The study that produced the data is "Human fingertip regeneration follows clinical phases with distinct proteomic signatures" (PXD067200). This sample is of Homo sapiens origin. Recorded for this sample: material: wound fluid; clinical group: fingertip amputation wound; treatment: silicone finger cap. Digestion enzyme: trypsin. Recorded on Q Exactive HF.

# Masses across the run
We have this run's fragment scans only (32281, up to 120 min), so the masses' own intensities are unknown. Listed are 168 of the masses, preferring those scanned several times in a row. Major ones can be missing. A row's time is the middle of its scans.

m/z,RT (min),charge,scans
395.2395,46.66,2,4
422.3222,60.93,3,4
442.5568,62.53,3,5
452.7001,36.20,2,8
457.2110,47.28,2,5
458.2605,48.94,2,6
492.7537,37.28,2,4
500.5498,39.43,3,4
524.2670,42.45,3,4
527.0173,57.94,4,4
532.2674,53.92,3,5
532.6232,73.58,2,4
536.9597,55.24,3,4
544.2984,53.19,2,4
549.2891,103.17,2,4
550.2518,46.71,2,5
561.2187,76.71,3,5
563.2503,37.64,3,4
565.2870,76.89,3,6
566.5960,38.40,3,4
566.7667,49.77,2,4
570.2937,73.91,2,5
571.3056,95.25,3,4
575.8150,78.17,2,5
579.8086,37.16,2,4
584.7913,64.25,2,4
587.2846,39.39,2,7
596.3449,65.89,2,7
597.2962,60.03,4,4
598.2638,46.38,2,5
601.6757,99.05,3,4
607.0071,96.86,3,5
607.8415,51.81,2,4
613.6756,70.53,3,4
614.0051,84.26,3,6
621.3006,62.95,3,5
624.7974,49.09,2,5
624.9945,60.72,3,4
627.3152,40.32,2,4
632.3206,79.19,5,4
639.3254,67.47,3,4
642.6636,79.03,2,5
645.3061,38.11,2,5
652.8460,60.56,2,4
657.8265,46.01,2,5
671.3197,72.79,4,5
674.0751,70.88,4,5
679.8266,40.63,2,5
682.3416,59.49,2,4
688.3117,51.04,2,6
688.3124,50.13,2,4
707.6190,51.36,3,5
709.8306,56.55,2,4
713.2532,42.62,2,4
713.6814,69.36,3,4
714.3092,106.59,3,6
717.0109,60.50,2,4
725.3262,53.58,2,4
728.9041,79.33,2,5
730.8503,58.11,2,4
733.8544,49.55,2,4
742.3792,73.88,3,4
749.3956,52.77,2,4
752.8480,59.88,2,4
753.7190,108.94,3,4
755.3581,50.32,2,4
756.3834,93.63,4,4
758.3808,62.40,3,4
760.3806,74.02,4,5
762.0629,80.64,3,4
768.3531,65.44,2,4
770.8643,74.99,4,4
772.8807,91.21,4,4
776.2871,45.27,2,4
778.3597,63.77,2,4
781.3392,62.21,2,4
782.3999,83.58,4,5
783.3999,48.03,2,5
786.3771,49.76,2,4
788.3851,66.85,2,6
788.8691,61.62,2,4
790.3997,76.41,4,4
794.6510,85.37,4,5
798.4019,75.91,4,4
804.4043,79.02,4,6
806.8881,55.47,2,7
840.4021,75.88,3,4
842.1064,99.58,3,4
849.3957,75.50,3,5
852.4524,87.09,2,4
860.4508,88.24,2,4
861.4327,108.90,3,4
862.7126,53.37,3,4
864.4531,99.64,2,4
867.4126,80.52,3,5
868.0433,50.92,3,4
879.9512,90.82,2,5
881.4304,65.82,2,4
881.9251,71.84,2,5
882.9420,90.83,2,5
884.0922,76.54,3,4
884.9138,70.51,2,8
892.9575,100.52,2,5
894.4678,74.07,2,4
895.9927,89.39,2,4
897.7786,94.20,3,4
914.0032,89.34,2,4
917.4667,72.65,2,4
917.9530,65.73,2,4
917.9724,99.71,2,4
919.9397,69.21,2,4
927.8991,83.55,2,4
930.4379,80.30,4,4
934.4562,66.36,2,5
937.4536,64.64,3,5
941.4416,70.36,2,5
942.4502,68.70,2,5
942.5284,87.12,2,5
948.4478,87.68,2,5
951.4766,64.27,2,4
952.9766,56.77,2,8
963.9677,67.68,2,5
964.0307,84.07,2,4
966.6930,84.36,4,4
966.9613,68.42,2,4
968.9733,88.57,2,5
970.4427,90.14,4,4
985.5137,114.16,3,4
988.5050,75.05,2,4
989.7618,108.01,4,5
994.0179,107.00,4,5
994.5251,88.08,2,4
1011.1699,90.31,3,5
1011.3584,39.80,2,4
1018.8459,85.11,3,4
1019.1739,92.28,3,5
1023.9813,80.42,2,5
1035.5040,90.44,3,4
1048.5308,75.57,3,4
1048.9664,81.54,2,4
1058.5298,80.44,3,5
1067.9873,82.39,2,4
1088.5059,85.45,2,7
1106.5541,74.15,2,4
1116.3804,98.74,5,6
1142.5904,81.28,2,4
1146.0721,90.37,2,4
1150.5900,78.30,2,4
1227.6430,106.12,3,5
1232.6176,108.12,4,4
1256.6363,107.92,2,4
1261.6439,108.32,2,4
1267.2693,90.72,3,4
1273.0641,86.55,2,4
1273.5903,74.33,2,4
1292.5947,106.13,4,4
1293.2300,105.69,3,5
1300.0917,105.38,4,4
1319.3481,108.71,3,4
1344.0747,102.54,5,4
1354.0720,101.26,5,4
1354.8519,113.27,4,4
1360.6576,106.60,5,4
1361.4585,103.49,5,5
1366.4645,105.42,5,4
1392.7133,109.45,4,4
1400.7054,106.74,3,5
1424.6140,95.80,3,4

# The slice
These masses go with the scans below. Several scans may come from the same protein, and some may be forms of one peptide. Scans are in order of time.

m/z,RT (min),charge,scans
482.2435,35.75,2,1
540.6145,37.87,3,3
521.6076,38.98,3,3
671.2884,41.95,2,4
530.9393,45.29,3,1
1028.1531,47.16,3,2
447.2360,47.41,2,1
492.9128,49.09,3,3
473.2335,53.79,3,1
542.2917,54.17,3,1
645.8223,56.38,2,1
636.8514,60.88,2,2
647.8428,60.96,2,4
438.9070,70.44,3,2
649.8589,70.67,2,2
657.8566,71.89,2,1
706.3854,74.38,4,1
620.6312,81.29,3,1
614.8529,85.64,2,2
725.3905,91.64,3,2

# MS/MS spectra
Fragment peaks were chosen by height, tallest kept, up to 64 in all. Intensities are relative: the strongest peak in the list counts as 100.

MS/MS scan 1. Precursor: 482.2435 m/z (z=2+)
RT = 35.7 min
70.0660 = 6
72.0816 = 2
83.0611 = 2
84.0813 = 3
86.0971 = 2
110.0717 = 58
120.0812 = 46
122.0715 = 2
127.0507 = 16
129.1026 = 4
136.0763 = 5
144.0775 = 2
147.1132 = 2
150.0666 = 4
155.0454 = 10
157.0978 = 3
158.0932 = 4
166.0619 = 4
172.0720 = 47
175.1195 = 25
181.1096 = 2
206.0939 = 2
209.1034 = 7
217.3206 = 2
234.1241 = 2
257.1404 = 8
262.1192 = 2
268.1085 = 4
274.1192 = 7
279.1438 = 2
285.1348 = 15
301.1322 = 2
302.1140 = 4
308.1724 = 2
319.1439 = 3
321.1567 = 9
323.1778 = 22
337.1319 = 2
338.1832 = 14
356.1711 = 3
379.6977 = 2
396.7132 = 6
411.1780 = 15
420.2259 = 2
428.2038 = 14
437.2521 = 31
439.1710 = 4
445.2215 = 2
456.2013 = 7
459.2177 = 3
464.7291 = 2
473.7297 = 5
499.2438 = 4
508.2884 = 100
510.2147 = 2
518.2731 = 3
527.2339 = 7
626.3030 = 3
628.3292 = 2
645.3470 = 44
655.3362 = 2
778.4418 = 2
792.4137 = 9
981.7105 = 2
Leading candidate: GNFHAVYR
Posterior probability: 0.99
Other contenders: -
Protein: Protein S100-A8 (S100A8, P05109)
Explained peaks:
72.0816,imm. V
110.0717,imm. H
120.0812,imm. F
136.0763,imm. Y
144.0775,a2+
155.0454,b2-NH3+
158.0932,y1-NH3+
172.0720,b2+
175.1195,y1+
181.1096,int. HA-CO
209.1034,int. HA
234.1241,int. NF-CO
257.1404,int. FH-CO
262.1192,int. NF
285.1348,int. FH
301.1322,b3-H2O+
302.1140,b3-NH3+
308.1724,int. HAV
319.1439,b3+
321.1567,y2-NH3+
323.1778,y5++
338.1832,y2+
356.1711,int. FHA
396.7132,y6++
420.2259,y3-NH3+
428.2038,a4+
437.2521,y3+
439.1710,b4-NH3+
445.2215,y7-NH3++
456.2013,b4+
473.7297,precursor-NH3++
499.2438,a5+
508.2884,y4+
510.2147,b5-NH3+
527.2339,b5+
626.3030,b6+
628.3292,y5-NH3+
645.3470,y5+
792.4137,y6+

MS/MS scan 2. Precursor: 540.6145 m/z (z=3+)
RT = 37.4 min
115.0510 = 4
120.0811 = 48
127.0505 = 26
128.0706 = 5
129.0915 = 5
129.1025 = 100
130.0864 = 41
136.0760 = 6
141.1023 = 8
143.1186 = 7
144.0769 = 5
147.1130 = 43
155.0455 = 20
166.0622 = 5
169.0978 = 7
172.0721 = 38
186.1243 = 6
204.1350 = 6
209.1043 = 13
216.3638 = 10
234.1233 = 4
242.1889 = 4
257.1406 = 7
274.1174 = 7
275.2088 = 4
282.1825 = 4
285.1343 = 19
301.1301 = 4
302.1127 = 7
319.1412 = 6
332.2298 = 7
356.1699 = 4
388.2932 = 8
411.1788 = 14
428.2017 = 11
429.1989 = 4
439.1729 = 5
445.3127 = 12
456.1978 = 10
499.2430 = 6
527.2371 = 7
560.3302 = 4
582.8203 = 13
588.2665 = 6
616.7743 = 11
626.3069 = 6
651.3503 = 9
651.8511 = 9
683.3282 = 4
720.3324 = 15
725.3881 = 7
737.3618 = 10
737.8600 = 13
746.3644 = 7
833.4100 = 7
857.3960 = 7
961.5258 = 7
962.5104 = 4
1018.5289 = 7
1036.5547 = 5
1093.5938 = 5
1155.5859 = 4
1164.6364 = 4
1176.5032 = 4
Against scan 1, the neutral mass is about 656.35 Da heavier. Shared peaks include that scan's b2+, b3+, b4+, b5+ and b6+. Shifted by that mass, divided by the ion's charge: scan 1's y3+ to 1093.5938 (y8+ here), y4+ to 1164.6364 (y9+ here), y5++ to 651.3503 (y10++ here).
Leading candidate: GNFHAVYRDDLK[+57.0215]K
Posterior probability: 0.70
Other contenders: -
Protein: Protein S100-A8 (S100A8, P05109), if the peptide is right
Explained peaks:
120.0811,imm. F
129.1025,y1-H2O+
130.0864,y1-NH3+
136.0760,imm. Y
144.0769,a2+
147.1130,y1+
155.0455,b2-NH3+
172.0721,b2+
209.1043,int. HA
257.1406,int. FH-CO
285.1343,int. FH
301.1301,b3-H2O+
302.1127,b3-NH3+
319.1412,b3+
332.2298,y2+
356.1699,int. FHA
428.2017,a4+
439.1729,b4-NH3+
445.3127,y3+
456.1978,b4+
499.2430,a5+
527.2371,b5+
560.3302,y4+
582.8203,y9++
588.2665,b10++
626.3069,b6+
651.3503,y10++
651.8511,y10++ 13C
737.3618,b12++
737.8600,b12++ 13C
1093.5938,y8+
1164.6364,y9+

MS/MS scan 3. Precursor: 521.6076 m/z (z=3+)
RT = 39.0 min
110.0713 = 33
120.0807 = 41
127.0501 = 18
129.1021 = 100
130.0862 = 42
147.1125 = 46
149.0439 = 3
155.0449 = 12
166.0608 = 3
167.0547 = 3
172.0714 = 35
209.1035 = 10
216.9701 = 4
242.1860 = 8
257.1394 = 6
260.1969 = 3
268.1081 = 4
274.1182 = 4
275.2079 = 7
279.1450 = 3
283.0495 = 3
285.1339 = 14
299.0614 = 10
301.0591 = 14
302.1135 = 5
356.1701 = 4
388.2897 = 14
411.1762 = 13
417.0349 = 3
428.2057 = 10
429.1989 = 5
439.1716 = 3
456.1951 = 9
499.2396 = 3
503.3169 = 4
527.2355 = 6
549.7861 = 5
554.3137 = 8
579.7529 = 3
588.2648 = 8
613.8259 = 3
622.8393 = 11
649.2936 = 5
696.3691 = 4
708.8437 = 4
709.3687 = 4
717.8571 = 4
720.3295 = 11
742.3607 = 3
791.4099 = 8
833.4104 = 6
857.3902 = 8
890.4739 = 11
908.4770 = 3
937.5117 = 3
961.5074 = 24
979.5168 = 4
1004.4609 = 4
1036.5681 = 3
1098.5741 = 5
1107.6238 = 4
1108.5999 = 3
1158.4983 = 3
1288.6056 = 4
Compared with scan 1, the neutral mass is about 599.33 Da heavier. The peaks in common include scan 1's b2+, b4+ and b5+. Moved by the same mass, divided by the ion's charge: scan 1's y2+ to 937.5117 (y7+ here), y3+ to 1036.5681 (y8+ here), y4+ to 1107.6238 (y9+ here), y5++ to 622.8393 (y10++ here), y6++ to 696.3691 (y11++ here).
Leading candidate: GNFHAVYRDDLKK
Posterior probability: 0.99
Other contenders: -
Protein: Protein S100-A8 (S100A8, P05109)
Explained peaks:
110.0713,imm. H
120.0807,imm. F
129.1021,y1-H2O+
130.0862,y1-NH3+
147.1125,y1+
155.0449,b2-NH3+
172.0714,b2+
209.1035,int. HA
242.1860,int. LK
257.1394,int. FH-CO
275.2079,y2+
285.1339,int. FH
302.1135,b3-NH3+
356.1701,int. FHA
388.2897,y3+
428.2057,a4+
439.1716,b4-NH3+
456.1951,b4+
499.2396,a5+
503.3169,y4+
527.2355,b5+
554.3137,y9++
579.7529,b10-NH3++
588.2648,b10++
613.8259,y10-H2O++
622.8393,y10++
696.3691,y11++
708.8437,b12++
937.5117,y7+
1036.5681,y8+
1107.6238,y9+
1158.4983,b10-NH3+
1288.6056,b11+

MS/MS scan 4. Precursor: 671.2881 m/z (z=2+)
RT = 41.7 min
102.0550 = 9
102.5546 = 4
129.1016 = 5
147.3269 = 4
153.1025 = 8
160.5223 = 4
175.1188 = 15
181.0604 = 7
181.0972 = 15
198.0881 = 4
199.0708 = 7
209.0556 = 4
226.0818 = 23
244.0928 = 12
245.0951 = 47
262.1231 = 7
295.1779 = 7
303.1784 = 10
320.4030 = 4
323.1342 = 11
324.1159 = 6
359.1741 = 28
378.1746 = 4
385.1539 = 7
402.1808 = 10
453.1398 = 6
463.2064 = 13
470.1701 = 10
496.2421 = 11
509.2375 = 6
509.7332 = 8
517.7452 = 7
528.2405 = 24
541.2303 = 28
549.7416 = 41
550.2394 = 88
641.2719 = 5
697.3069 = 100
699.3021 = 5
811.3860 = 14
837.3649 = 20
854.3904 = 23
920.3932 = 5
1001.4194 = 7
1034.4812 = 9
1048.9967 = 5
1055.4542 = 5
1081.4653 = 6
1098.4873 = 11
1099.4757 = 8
Leading candidate: ENPM[+15.9949]R[+0.9840]FSC[+57.0215]QR
Posterior probability: 0.90
Other contenders: -
Protein: Complement C3 (C3, P01024)
Explained peaks:
102.0550,a1+
175.1188,y1+
226.0818,b2-H2O+
244.0928,b2+
245.0951,int. PM[+15.9949]
303.1784,y2+
323.1342,b5++
324.1159,b3-NH3+
402.1808,int. PM[+15.9949]R[+0.9840]
463.2064,y3+
470.1701,b4-H2O+
517.7452,y8-CH4SO++
541.2303,y8-NH3++
549.7416,y8++
550.2394,y4+
697.3069,y5+
837.3649,y6-NH3+
854.3904,y6+
1001.4194,y7+
1034.4812,y8-CH4SO+
1081.4653,y8-NH3+
1098.4873,y8+

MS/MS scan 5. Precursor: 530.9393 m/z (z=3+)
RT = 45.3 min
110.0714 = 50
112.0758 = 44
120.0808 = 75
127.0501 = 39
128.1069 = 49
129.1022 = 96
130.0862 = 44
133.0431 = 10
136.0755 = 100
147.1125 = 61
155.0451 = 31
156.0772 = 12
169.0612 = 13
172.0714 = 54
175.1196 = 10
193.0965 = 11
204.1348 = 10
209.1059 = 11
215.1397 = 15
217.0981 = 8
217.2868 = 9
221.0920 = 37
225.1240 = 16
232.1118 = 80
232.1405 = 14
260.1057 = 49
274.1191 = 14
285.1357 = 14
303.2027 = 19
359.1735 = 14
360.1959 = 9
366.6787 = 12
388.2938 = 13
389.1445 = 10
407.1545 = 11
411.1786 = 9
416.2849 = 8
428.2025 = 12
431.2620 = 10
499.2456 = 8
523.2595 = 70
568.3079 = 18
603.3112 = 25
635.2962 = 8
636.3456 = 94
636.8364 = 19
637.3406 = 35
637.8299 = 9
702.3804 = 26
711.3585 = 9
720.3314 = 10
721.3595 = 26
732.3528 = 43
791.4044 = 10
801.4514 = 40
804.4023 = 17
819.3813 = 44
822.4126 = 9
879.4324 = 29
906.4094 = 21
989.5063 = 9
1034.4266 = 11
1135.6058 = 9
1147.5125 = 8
Relative to scan 3, this peptide measures about 28.00 Da heavier. Shared peaks include scan 3's b2+ and y1+. Moved by the same mass, divided by the ion's charge: scan 3's y2+ to 303.2027, y3+ to 416.2849, y9+ to 1135.6058, y9++ to 568.3079, y10++ to 636.8364.
Leading candidate: GNFHAVYRDDLK[+27.9949]K
Posterior probability: 0.90
Other contenders: -
Protein: Protein S100-A8 (S100A8, P05109)
Explained peaks:
110.0714,imm. H
120.0808,imm. F
129.1022,y1-H2O+
130.0862,y1-NH3+
136.0755,imm. Y
147.1125,y1+
155.0451,b2-NH3+
172.0714,b2+
303.2027,y2+
416.2849,y3+
568.3079,y9++
636.8364,y10++
1135.6058,y9+

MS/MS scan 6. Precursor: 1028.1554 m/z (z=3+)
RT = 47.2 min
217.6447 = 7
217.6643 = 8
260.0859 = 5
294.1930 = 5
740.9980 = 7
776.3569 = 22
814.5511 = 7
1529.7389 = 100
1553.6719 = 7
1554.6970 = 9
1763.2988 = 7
Leading candidate: no reliable match

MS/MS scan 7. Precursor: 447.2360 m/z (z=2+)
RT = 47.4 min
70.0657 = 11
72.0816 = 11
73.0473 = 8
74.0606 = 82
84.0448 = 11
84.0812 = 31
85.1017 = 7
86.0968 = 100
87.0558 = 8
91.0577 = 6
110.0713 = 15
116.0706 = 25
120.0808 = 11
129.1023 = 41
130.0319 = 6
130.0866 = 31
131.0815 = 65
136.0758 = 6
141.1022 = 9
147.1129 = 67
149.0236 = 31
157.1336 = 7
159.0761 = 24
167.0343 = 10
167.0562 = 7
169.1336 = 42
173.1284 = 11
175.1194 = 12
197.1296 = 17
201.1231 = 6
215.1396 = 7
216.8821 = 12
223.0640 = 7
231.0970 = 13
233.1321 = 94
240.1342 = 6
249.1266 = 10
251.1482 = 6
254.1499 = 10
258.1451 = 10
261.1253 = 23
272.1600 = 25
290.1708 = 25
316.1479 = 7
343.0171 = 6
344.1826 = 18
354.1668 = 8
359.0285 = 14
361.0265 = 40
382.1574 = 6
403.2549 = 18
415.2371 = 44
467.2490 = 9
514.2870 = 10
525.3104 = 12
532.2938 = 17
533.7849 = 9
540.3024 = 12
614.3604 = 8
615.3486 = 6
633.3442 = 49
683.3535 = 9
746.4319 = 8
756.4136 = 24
Leading candidate: M[+15.9949]LTELE[+14.0157]K
Posterior probability: 0.90
Other contenders: -
Protein: Protein S100-A8 (S100A8, P05109)
Explained peaks:
74.0606,imm. T
84.0448,imm. E-H2O
84.0812,imm. K-NH3
86.0968,imm. L/I
129.1023,y1-H2O+
130.0866,y1-NH3+
147.1129,y1+
197.1296,b2-CH4SO+
233.1321,a2+
261.1253,b2+
272.1600,y2-H2O+
290.1708,y2+
344.1826,int. LTE
403.2549,y3+
415.2371,precursor-CH4SO++
514.2870,y4-H2O+
532.2938,y4+
540.3024,b5-CH4SO+
633.3442,y5+
746.4319,y6+

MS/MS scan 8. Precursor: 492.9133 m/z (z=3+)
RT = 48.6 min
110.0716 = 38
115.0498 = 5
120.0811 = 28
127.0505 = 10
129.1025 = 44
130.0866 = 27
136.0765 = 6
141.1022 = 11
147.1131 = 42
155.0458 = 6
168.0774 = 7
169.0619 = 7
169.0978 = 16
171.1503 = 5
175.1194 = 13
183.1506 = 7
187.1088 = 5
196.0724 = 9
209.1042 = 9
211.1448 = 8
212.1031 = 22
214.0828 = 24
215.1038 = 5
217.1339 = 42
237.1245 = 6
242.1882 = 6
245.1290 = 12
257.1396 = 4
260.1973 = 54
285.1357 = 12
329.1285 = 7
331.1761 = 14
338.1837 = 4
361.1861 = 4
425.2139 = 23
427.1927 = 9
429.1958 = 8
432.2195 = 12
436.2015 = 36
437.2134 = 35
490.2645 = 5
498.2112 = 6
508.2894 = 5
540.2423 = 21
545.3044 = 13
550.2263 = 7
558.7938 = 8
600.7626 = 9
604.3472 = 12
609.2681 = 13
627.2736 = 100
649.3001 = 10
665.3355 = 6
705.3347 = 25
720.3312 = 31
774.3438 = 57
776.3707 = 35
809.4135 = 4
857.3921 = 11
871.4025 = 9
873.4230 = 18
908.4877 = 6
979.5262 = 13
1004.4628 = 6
Leading candidate: [+42.0106]-GNFHAVYRDDLK
Posterior probability: 0.85
Other contenders: -
Protein: Protein S100-A8 (S100A8, P05109)
Explained peaks:
110.0716,imm. H
120.0811,imm. F
129.1025,y1-H2O+
130.0866,y1-NH3+
136.0765,imm. Y
147.1131,y1+
196.0724,b2-H2O+
214.0828,b2+
242.1882,y2-H2O+
260.1973,y2+
490.2645,y8++
498.2112,b4+
550.2263,int. YRDD
558.7938,y9++
600.7626,b10-NH3++
609.2681,b10++
809.4135,y6+
908.4877,y7+
979.5262,y8+

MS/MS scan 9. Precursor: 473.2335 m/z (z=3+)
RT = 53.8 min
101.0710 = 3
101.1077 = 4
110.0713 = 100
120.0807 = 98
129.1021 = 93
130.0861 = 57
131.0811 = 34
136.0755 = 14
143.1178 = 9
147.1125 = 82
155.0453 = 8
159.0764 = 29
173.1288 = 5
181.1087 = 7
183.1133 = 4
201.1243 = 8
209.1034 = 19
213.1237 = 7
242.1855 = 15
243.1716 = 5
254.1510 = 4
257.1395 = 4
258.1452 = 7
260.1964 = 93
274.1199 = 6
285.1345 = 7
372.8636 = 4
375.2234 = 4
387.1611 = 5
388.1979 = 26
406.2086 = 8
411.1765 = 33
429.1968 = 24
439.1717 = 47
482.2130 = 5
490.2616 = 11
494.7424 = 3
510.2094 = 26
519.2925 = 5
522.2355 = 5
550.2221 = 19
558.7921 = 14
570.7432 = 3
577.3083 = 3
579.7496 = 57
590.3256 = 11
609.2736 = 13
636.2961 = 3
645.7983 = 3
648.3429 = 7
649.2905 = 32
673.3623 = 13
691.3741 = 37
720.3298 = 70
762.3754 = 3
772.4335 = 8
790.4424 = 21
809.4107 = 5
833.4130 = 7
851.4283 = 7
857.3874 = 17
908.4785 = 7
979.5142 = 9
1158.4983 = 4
Compared with scan 8, this peptide measures about 59.04 Da lighter. Shared peaks include scan 8's y1+, y2+, y6+, y7+, y8+, y8++ and y9++. Shifted by that mass, divided by the ion's charge: scan 8's b2+ to 155.0453, b4+ to 439.1717, b10++ to 579.7496.
Leading candidate: GN[-17.0265]FHAVYRDDLK
Posterior probability: 0.70
Other contenders: -
Protein: Protein S100-A8 (S100A8, P05109), if the peptide is right
Explained peaks:
101.1077,imm. K
110.0713,imm. H
120.0807,imm. F
129.1021,y1-H2O+
130.0861,y1-NH3+
136.0755,imm. Y
147.1125,y1+
155.0453,b2+
181.1087,int. HA-CO
209.1034,int. HA
242.1855,y2-H2O+
243.1716,y2-NH3+
257.1395,int. FH-CO
260.1964,y2+
274.1199,a3+
285.1345,int. FH
372.8636,y9+++
375.2234,y3+
387.1611,int. RDD
411.1765,a4+
439.1717,b4+
482.2130,a5+
490.2616,y8++
510.2094,b5+
522.2355,b9++
550.2221,int. YRDD
558.7921,y9++
570.7432,b10-H2O++
579.7496,b10++
609.2736,b6+
636.2961,b11++
809.4107,y6+
908.4785,y7+
979.5142,y8+
1158.4983,b10+

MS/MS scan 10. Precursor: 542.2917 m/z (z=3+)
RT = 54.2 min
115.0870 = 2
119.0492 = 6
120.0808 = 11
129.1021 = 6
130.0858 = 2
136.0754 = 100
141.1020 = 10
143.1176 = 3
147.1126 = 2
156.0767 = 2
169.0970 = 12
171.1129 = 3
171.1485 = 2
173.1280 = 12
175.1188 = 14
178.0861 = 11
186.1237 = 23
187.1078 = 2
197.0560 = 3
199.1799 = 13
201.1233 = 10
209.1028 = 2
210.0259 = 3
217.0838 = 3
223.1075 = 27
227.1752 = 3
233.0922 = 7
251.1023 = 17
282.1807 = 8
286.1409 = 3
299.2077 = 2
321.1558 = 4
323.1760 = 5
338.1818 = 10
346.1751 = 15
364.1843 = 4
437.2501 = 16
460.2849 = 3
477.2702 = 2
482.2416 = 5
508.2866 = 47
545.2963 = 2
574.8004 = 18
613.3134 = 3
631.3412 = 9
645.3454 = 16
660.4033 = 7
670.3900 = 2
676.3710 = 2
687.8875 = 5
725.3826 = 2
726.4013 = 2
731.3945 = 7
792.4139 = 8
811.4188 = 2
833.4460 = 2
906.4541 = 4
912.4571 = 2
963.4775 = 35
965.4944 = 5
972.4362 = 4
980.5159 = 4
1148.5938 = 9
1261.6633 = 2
Against scan 1, the neutral mass is about 661.38 Da heavier. Recurring here: that scan's y1+, y2+, y3+, y4+, y5+, y5++ and y6+. Moved by the same mass: scan 1's b2+ to 833.4460 (b7+ here), b3+ to 980.5159 (b8+ here).
Leading candidate: YSLIK[+57.0215]GNFHAVYR
Posterior probability: 0.75
Other contenders: -
Protein: Protein S100-A8 (S100A8, P05109), if the peptide is right
Explained peaks:
120.0808,imm. F
136.0754,imm. Y
143.1176,int. AV-CO
171.1129,int. AV
173.1280,int. SL-CO
175.1188,y1+
199.1799,int. LI-CO
201.1233,int. SL
209.1028,int. HA
223.1075,a2+
227.1752,int. LI
233.0922,b2-H2O+
251.1023,b2+
299.2077,int. IK[+57.0215]
321.1558,y2-NH3+
323.1760,y5++
338.1818,y2+
346.1751,b3-H2O+
364.1843,b3+
437.2501,y3+
477.2702,b4+
482.2416,y8++
508.2866,y4+
574.8004,y9++
631.3412,y10++
645.3454,y5+
687.8875,y11++
731.3945,y12++
792.4139,y6+
833.4460,b7+
906.4541,y7+
963.4775,y8+
980.5159,b8+
1148.5938,y9+

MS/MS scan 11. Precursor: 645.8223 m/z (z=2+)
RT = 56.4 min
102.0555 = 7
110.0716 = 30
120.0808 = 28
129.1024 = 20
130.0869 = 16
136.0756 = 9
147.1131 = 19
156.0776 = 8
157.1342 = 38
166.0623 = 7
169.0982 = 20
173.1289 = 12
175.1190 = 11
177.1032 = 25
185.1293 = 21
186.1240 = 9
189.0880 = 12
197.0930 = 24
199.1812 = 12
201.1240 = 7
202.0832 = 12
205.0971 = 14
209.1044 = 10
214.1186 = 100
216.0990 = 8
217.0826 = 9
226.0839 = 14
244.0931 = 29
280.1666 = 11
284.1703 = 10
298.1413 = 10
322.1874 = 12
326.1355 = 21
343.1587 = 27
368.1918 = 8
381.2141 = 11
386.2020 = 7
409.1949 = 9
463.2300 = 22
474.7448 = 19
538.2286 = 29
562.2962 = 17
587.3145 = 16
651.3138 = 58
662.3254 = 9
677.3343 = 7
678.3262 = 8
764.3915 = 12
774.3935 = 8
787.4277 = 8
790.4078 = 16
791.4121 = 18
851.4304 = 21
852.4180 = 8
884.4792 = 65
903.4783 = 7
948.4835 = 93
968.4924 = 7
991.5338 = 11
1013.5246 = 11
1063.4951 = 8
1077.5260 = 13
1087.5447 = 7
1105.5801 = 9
Leading candidate: VNEPSILEM[+15.9949]SR
Posterior probability: 0.99
Other contenders: -
Protein: Apolipoprotein L1 (APOL1, O14791)
Explained peaks:
102.0555,imm. E
175.1190,y1+
186.1240,a2+
197.0930,b2-NH3+
214.1186,b2+
326.1355,b3-NH3+
343.1587,b3+
474.7448,y8++
538.2286,y4+
587.3145,y5-CH4SO+
651.3138,y5+
764.3915,y6+
787.4277,y7-CH4SO+
851.4304,y7+
884.4792,y8-CH4SO+
948.4835,y8+
1013.5246,y9-CH4SO+
1077.5260,y9+

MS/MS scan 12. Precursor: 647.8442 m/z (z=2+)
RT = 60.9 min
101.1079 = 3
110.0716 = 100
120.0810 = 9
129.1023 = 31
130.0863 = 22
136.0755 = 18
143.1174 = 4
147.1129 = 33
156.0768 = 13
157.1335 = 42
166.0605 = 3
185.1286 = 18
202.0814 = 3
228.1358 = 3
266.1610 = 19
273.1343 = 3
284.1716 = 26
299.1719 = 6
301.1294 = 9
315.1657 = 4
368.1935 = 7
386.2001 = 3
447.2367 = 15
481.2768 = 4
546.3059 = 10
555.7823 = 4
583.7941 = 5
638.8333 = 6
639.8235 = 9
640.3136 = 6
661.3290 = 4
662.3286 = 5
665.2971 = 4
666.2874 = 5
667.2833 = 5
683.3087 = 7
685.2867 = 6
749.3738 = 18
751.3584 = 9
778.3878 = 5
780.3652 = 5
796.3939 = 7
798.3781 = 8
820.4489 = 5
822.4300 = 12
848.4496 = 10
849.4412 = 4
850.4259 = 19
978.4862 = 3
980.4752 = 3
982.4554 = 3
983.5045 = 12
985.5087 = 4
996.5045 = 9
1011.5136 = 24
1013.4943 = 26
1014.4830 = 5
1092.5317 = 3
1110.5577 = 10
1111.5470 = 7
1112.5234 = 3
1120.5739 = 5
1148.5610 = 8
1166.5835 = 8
Leading candidate: ALNSIIDVYHK with a sodium ion in place of a proton (+21.982 Da); the site is not settled
Posterior probability: 0.90
Other contenders: -
Protein: Protein S100-A8 (S100A8, P05109)
Explained peaks:
101.1079,imm. K
110.0716,imm. H
129.1023,y1-H2O+
130.0863,y1-NH3+
136.0755,imm. Y
147.1129,y1+
157.1335,a2+
185.1286,b2+
202.0814,int. NS
228.1358,int. LN
266.1610,y2-H2O+
273.1343,int. YH-CO
284.1716,y2+
299.1719,b3+
301.1294,int. YH
315.1657,int. LNS
368.1935,b4-H2O+
386.2001,b4+
447.2367,y3+
481.2768,b5-H2O+
546.3059,y4+
555.7823,y9++
638.8333,precursor-H2O++
665.2971,y5-H2O+
666.2874,y5-NH3+
683.3087,y5+
749.3738,b7+
778.3878,y6-H2O+
796.3939,y6+
820.4489,a8+
848.4496,b8+
996.5045,y8+
1011.5136,b9+
1092.5317,y9-H2O+
1110.5577,y9+
1120.5739,a10+
1148.5610,b10+

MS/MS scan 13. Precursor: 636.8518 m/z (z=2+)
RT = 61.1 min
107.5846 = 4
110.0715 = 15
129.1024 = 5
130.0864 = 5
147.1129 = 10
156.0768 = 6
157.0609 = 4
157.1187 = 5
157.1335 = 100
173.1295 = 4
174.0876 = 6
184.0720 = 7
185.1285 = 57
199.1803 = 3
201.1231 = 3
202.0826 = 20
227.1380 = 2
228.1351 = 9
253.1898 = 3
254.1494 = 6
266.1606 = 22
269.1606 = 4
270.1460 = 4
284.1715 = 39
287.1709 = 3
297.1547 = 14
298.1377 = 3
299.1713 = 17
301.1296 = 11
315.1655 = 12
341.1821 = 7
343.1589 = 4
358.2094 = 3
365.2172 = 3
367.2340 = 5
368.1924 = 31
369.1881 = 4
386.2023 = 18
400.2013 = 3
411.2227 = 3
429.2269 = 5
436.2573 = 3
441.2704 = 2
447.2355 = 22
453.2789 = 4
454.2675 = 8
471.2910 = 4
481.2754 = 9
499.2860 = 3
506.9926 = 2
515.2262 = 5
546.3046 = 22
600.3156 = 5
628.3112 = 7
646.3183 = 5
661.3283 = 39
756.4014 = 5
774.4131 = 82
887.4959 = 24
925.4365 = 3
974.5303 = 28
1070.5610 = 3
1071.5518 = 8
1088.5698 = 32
Against scan 12, the neutral mass is about 21.98 Da lighter. Shared peaks include that scan's b2+, b3+, b4+, y1+, y2+, y3+ and y4+. Moved by the same mass: that scan's y5+ to 661.3283, y6+ to 774.4131, y8+ to 974.5303, y9+ to 1088.5698.
Leading candidate: ALNSIIDVYHK
Posterior probability: 0.99
Other contenders: -
Protein: Protein S100-A8 (S100A8, P05109)
Explained peaks:
110.0715,imm. H
129.1024,y1-H2O+
130.0864,y1-NH3+
147.1129,y1+
157.1335,a2+
173.1295,int. SI-CO
174.0876,int. NS-CO
184.0720,int. NS-H2O
185.1285,b2+
201.1231,int. SI
202.0826,int. NS
228.1351,int. LN
266.1606,y2-H2O+
284.1715,y2+
297.1547,int. LNS-H2O
299.1713,b3+
301.1296,int. YH
315.1655,int. LNS
358.2094,a4+
368.1924,b4-H2O+
386.2023,b4+
429.2269,y3-H2O+
441.2704,int. IIDV
447.2355,y3+
471.2910,a5+
481.2754,b5-H2O+
499.2860,b5+
515.2262,int. DVYH
546.3046,y4+
661.3283,y5+
756.4014,y6-H2O+
774.4131,y6+
887.4959,y7+
974.5303,y8+
1070.5610,y9-H2O+
1071.5518,y9-NH3+
1088.5698,y9+

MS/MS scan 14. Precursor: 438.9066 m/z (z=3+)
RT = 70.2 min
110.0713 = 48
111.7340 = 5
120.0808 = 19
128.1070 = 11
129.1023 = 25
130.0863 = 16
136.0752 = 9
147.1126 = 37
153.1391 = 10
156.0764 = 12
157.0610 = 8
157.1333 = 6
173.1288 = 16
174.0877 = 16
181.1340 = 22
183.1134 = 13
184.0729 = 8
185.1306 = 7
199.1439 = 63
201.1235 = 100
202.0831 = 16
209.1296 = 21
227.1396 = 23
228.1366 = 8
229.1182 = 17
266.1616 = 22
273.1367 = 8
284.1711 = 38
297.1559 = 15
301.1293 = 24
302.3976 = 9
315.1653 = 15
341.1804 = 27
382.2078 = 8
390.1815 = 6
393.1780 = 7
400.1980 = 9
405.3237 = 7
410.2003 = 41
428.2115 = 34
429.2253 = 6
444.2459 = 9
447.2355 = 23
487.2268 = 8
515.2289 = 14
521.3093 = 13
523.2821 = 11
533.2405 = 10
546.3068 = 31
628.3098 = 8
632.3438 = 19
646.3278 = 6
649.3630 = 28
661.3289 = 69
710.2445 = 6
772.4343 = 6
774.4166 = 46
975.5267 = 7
Against scan 13, this peptide measures about 42.01 Da heavier. The peaks in common include that scan's y1+, y2+, y3+, y4+, y5+ and y6+. Moved by the same mass: scan 13's b2+ to 227.1396, b3+ to 341.1804, b4+ to 428.2115.
Leading candidate: [+42.0106]-ALNSIIDVYHK
Posterior probability: 0.90
Other contenders: -
Protein: Protein S100-A8 (S100A8, P05109)
Explained peaks:
110.0713,imm. H
129.1023,y1-H2O+
130.0863,y1-NH3+
136.0752,imm. Y
147.1126,y1+
173.1288,int. SI-CO
174.0877,int. NS-CO
183.1134,int. SI-H2O
184.0729,int. NS-H2O
199.1439,a2+
201.1235,int. SI
202.0831,int. NS
209.1296,b2-H2O+
227.1396,b2+
229.1182,int. ID
266.1616,y2-H2O+
273.1367,int. YH-CO
284.1711,y2+
297.1559,int. LNS-H2O
301.1293,int. YH
315.1653,int. LNS
341.1804,b3+
400.1980,int. VYH
410.2003,b4-H2O+
428.2115,b4+
429.2253,y3-H2O+
444.2459,y7++
447.2355,y3+
523.2821,b5-H2O+
546.3068,y4+
661.3289,y5+
774.4166,y6+

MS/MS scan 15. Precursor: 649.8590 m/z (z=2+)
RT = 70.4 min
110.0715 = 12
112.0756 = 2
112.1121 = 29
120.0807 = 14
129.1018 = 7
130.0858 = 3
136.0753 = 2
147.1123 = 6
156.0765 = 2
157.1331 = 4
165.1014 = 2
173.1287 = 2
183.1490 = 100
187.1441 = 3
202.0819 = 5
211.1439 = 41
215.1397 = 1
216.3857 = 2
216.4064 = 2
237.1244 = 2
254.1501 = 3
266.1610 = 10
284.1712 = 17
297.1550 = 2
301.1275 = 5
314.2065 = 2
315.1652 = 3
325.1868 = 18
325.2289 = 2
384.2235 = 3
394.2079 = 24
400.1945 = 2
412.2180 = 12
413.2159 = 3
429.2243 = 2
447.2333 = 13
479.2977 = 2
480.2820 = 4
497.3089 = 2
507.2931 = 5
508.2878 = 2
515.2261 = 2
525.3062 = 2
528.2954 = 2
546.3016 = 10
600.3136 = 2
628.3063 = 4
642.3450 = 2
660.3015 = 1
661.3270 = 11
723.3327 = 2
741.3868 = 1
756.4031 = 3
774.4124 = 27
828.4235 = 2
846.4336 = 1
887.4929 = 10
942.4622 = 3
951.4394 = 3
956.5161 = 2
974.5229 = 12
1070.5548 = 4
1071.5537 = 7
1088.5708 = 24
Relative to scan 13, this peptide measures about 26.01 Da heavier. Recurring here: scan 13's y2+, y3+, y4+, y5+, y6+, y7+, y8+ and y9+. Shifted by that mass: scan 13's b2+ to 211.1439, b3+ to 325.1868, b4+ to 412.2180, b5+ to 525.3062.
Leading candidate: [+26.0157]-ALNSIIDVYHK
Posterior probability: 0.85
Other contenders: -
Protein: Protein S100-A8 (S100A8, P05109)
Explained peaks:
110.0715,imm. H
129.1018,y1-H2O+
130.0858,y1-NH3+
136.0753,imm. Y
147.1123,y1+
183.1490,a2+
202.0819,int. NS
211.1439,b2+
266.1610,y2-H2O+
284.1712,y2+
297.1550,int. LNS-H2O
301.1275,int. YH
314.2065,int. SII
315.1652,int. LNS
325.1868,b3+
384.2235,a4+
394.2079,b4-H2O+
400.1945,int. VYH
412.2180,b4+
429.2243,y3-H2O+
447.2333,y3+
497.3089,a5+
507.2931,b5-H2O+
515.2261,int. DVYH
525.3062,b5+
528.2954,y4-H2O+
546.3016,y4+
661.3270,y5+
756.4031,y6-H2O+
774.4124,y6+
887.4929,y7+
956.5161,y8-H2O+
974.5229,y8+
1070.5548,y9-H2O+
1071.5537,y9-NH3+
1088.5708,y9+

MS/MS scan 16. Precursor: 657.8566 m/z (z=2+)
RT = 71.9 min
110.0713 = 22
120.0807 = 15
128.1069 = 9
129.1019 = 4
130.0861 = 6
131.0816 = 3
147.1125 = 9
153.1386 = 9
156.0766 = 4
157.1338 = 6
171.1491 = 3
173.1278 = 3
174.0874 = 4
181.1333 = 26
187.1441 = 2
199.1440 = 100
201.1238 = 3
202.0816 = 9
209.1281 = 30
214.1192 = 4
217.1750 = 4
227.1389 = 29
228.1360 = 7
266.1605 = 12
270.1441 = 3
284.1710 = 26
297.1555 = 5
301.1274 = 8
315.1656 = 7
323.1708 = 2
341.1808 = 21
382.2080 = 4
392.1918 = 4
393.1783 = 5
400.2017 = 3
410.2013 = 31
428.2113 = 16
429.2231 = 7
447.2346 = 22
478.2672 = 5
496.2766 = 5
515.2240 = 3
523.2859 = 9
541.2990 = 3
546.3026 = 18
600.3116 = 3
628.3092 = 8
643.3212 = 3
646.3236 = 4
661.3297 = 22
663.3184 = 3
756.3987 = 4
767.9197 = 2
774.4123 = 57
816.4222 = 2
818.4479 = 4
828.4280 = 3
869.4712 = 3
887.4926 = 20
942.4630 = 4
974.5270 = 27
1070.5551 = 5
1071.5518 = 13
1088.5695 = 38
Same neutral mass as scan 14, in a different charge state, but 2 min later. Shared peaks include scan 14's b3+, b4+, y1+, y2+, y3+, y4+, y5+ and y6+.
Leading candidate: [+42.0106]-ALNSIIDVYHK
Posterior probability: 0.85
Other contenders: -
Protein: Protein S100-A8 (S100A8, P05109)
Explained peaks:
110.0713,imm. H
129.1019,y1-H2O+
130.0861,y1-NH3+
147.1125,y1+
173.1278,int. SI-CO
174.0874,int. NS-CO
199.1440,a2+
201.1238,int. SI
202.0816,int. NS
209.1281,b2-H2O+
227.1389,b2+
228.1360,int. LN
266.1605,y2-H2O+
284.1710,y2+
297.1555,int. LNS-H2O
301.1274,int. YH
315.1656,int. LNS
323.1708,b3-H2O+
341.1808,b3+
410.2013,b4-H2O+
428.2113,b4+
429.2231,y3-H2O+
447.2346,y3+
515.2240,int. DVYH
523.2859,b5-H2O+
541.2990,b5+
546.3026,y4+
643.3212,y5-H2O+
661.3297,y5+
756.3987,y6-H2O+
774.4123,y6+
887.4926,y7+
974.5270,y8+
1070.5551,y9-H2O+
1071.5518,y9-NH3+
1088.5695,y9+

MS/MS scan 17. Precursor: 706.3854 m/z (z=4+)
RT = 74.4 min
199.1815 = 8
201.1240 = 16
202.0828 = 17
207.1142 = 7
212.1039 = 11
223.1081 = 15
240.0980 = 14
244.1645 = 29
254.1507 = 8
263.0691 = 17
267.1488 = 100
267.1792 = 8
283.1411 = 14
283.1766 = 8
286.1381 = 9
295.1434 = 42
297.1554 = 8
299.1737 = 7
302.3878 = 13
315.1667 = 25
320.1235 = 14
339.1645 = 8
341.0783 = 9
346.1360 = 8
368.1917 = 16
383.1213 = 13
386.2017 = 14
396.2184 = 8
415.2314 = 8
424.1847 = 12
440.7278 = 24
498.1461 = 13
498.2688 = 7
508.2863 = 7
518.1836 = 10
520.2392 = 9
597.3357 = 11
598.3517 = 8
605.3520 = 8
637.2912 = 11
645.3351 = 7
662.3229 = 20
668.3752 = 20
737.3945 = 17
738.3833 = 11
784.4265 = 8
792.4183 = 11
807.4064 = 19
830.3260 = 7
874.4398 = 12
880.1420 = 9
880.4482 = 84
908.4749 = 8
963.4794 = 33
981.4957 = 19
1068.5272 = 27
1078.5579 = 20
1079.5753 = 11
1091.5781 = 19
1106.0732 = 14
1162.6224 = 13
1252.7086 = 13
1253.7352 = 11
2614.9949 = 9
Leading candidate: ALNSIIDVYHKYSLIKGNFHAVYR via the M+1 peak
Posterior probability: 0.90
Other contenders: -
Protein: Protein S100-A8 (S100A8, P05109)
Explained peaks:
299.1737,b3+
368.1917,b4-H2O+
386.2017,b4+
508.2863,y4+
645.3351,y5+
737.3945,y18+++
784.4265,y13++
792.4183,y6+
908.4749,y15-NH3++
963.4794,y8+
1091.5781,y9+

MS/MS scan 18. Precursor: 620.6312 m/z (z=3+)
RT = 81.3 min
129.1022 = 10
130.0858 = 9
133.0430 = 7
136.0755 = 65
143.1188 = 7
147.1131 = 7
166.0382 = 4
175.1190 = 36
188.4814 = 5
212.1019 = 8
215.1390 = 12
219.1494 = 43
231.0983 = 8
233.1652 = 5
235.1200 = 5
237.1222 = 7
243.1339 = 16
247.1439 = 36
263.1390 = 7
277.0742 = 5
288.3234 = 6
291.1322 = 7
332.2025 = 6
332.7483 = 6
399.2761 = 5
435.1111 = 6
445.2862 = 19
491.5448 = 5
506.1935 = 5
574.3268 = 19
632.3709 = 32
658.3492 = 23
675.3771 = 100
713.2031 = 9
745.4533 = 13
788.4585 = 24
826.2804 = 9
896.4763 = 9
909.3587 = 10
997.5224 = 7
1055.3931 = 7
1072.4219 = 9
Leading candidate: VFLDC[+57.0215]C[+57.0215]NYITELR[+0.9840]R
Posterior probability: 0.90
Other contenders: -
Protein: Complement C3 (C3, P01024)
Explained peaks:
133.0430,imm. C(cam)
136.0755,imm. Y
175.1190,y1+
215.1390,int. IT
219.1494,a2+
231.0983,int. TE
243.1339,int. EL
247.1439,b2+
332.2025,y2+
435.1111,int. C[+57.0215]C[+57.0215]N
445.2862,y3+
574.3268,y4+
658.3492,y5-NH3+
675.3771,y5+
788.4585,y6+
909.3587,b7+
1055.3931,b8-NH3+
1072.4219,b8+

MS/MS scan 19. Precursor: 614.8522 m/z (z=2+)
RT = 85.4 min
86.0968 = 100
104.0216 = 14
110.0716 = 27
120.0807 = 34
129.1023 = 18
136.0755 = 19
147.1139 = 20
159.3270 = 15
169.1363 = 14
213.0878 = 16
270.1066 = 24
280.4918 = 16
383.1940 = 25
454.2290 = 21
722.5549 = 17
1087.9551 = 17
Leading candidate: [+26.0157]-ADGLAVIGVLM[+15.9949]K
Posterior probability: 0.40
Other contenders: -
Protein: Carbonic anhydrase 1 (CA1, P00915), if the peptide is right
Explained peaks:
86.0968,imm. L/I
129.1023,y1-H2O+
147.1139,y1+
213.0878,b2+
270.1066,b3+
383.1940,b4+
454.2290,b5+

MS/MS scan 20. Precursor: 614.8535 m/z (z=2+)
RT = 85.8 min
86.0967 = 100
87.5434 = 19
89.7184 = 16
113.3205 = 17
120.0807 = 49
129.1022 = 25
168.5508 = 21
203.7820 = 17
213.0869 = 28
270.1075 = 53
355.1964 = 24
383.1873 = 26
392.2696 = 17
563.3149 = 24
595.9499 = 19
Leading candidate: [+26.0157]-ADGLAVIGVLM[+15.9949]K
Posterior probability: 0.40
Other contenders: -
Protein: Carbonic anhydrase 1 (CA1, P00915), if the peptide is right
Explained peaks:
86.0967,imm. L/I
129.1022,y1-H2O+
213.0869,b2+
270.1075,b3+
355.1964,a4+
383.1873,b4+
563.3149,y5+

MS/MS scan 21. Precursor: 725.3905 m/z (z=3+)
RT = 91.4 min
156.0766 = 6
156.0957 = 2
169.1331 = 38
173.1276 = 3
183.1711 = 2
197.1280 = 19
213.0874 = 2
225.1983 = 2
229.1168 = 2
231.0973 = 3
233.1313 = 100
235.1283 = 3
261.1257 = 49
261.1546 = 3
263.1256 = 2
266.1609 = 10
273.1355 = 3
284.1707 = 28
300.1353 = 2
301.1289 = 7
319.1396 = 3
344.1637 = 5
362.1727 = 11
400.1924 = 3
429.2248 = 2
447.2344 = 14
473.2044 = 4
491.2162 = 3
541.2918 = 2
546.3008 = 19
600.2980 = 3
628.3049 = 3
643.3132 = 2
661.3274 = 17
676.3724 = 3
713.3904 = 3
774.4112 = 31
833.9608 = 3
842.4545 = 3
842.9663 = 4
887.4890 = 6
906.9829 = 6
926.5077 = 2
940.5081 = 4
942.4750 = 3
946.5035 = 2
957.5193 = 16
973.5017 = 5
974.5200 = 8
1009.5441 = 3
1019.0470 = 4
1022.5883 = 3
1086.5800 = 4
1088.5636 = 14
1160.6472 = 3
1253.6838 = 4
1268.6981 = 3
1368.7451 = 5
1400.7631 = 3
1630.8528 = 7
Leading candidate: [+57.0215]-MLTELEKALNSIIDVYHK
Posterior probability: 0.40
Other contenders: M[+57.0215]LTELEKALNSIIDVYHK (prob. 0.20); MLTELEK[+57.0215]ALNSIIDVYHK (prob. 0.05); MLTE[+57.0215]LEKALNSIIDVYHK (prob. 0.05)
Protein: Protein S100-A8 (S100A8, P05109), if the peptide is right
Explained peaks (first sequence):
266.1609,y2-H2O+
284.1707,y2+
429.2248,y3-H2O+
447.2344,y3+
546.3008,y4+
643.3132,y5-H2O+
661.3274,y5+
774.4112,y6+
887.4890,y7+
957.5193,y8-NH3+
973.5017,b8+
974.5200,y8+
1086.5800,b9+
1088.5636,y9+
1400.7631,b12+

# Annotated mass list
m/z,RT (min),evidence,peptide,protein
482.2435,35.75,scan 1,GNFHAVYR,S100A8
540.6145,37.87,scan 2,GNFHAVYRDDLK[+57.0215]K (uncertain),"S100A8, if the peptide is right"
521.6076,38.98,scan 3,GNFHAVYRDDLKK,S100A8
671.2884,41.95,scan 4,ENPM[+15.9949]R[+0.9840]FSC[+57.0215]QR,C3
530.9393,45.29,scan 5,GNFHAVYRDDLK[+27.9949]K,S100A8
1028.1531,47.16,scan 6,no label,-
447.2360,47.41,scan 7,M[+15.9949]LTELE[+14.0157]K,S100A8
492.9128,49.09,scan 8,[+42.0106]-GNFHAVYRDDLK,S100A8
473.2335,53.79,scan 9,GN[-17.0265]FHAVYRDDLK (uncertain),"S100A8, if the peptide is right"
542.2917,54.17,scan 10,YSLIK[+57.0215]GNFHAVYR (uncertain),"S100A8, if the peptide is right"
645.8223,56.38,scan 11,VNEPSILEM[+15.9949]SR,APOL1
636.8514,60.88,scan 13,ALNSIIDVYHK,S100A8
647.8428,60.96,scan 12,ALNSIIDVYHK with a sodium ion in place of a proton (+21.982 Da) (unlocalised),S100A8
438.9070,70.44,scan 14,[+42.0106]-ALNSIIDVYHK,S100A8
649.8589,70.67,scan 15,[+26.0157]-ALNSIIDVYHK,S100A8
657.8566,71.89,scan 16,[+42.0106]-ALNSIIDVYHK,S100A8
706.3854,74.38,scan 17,ALNSIIDVYHKYSLIKGNFHAVYR via the M+1 peak,S100A8
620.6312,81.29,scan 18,VFLDC[+57.0215]C[+57.0215]NYITELR[+0.9840]R,C3
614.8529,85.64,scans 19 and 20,[+26.0157]-ADGLAVIGVLM[+15.9949]K (only a guess),"CA1, if the peptide is right"
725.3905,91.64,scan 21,[+57.0215]-MLTELEKALNSIIDVYHK (only a guess),"S100A8, if the peptide is right"

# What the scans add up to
- Scans 1, 3, 5, 7, 8, 12, 13, 14, 15, 16 and 17: 6 peptides of Protein S100-A8 (S100A8, P05109). These scans cover residues 1-36 of its 93 residues. Scans 2, 9, 10 and 21 may belong here too.
- Scans 4 and 18: 2 peptides of Complement C3 (C3, P01024). These scans cover residues 700-709 and 723-736 of its 1663 residues.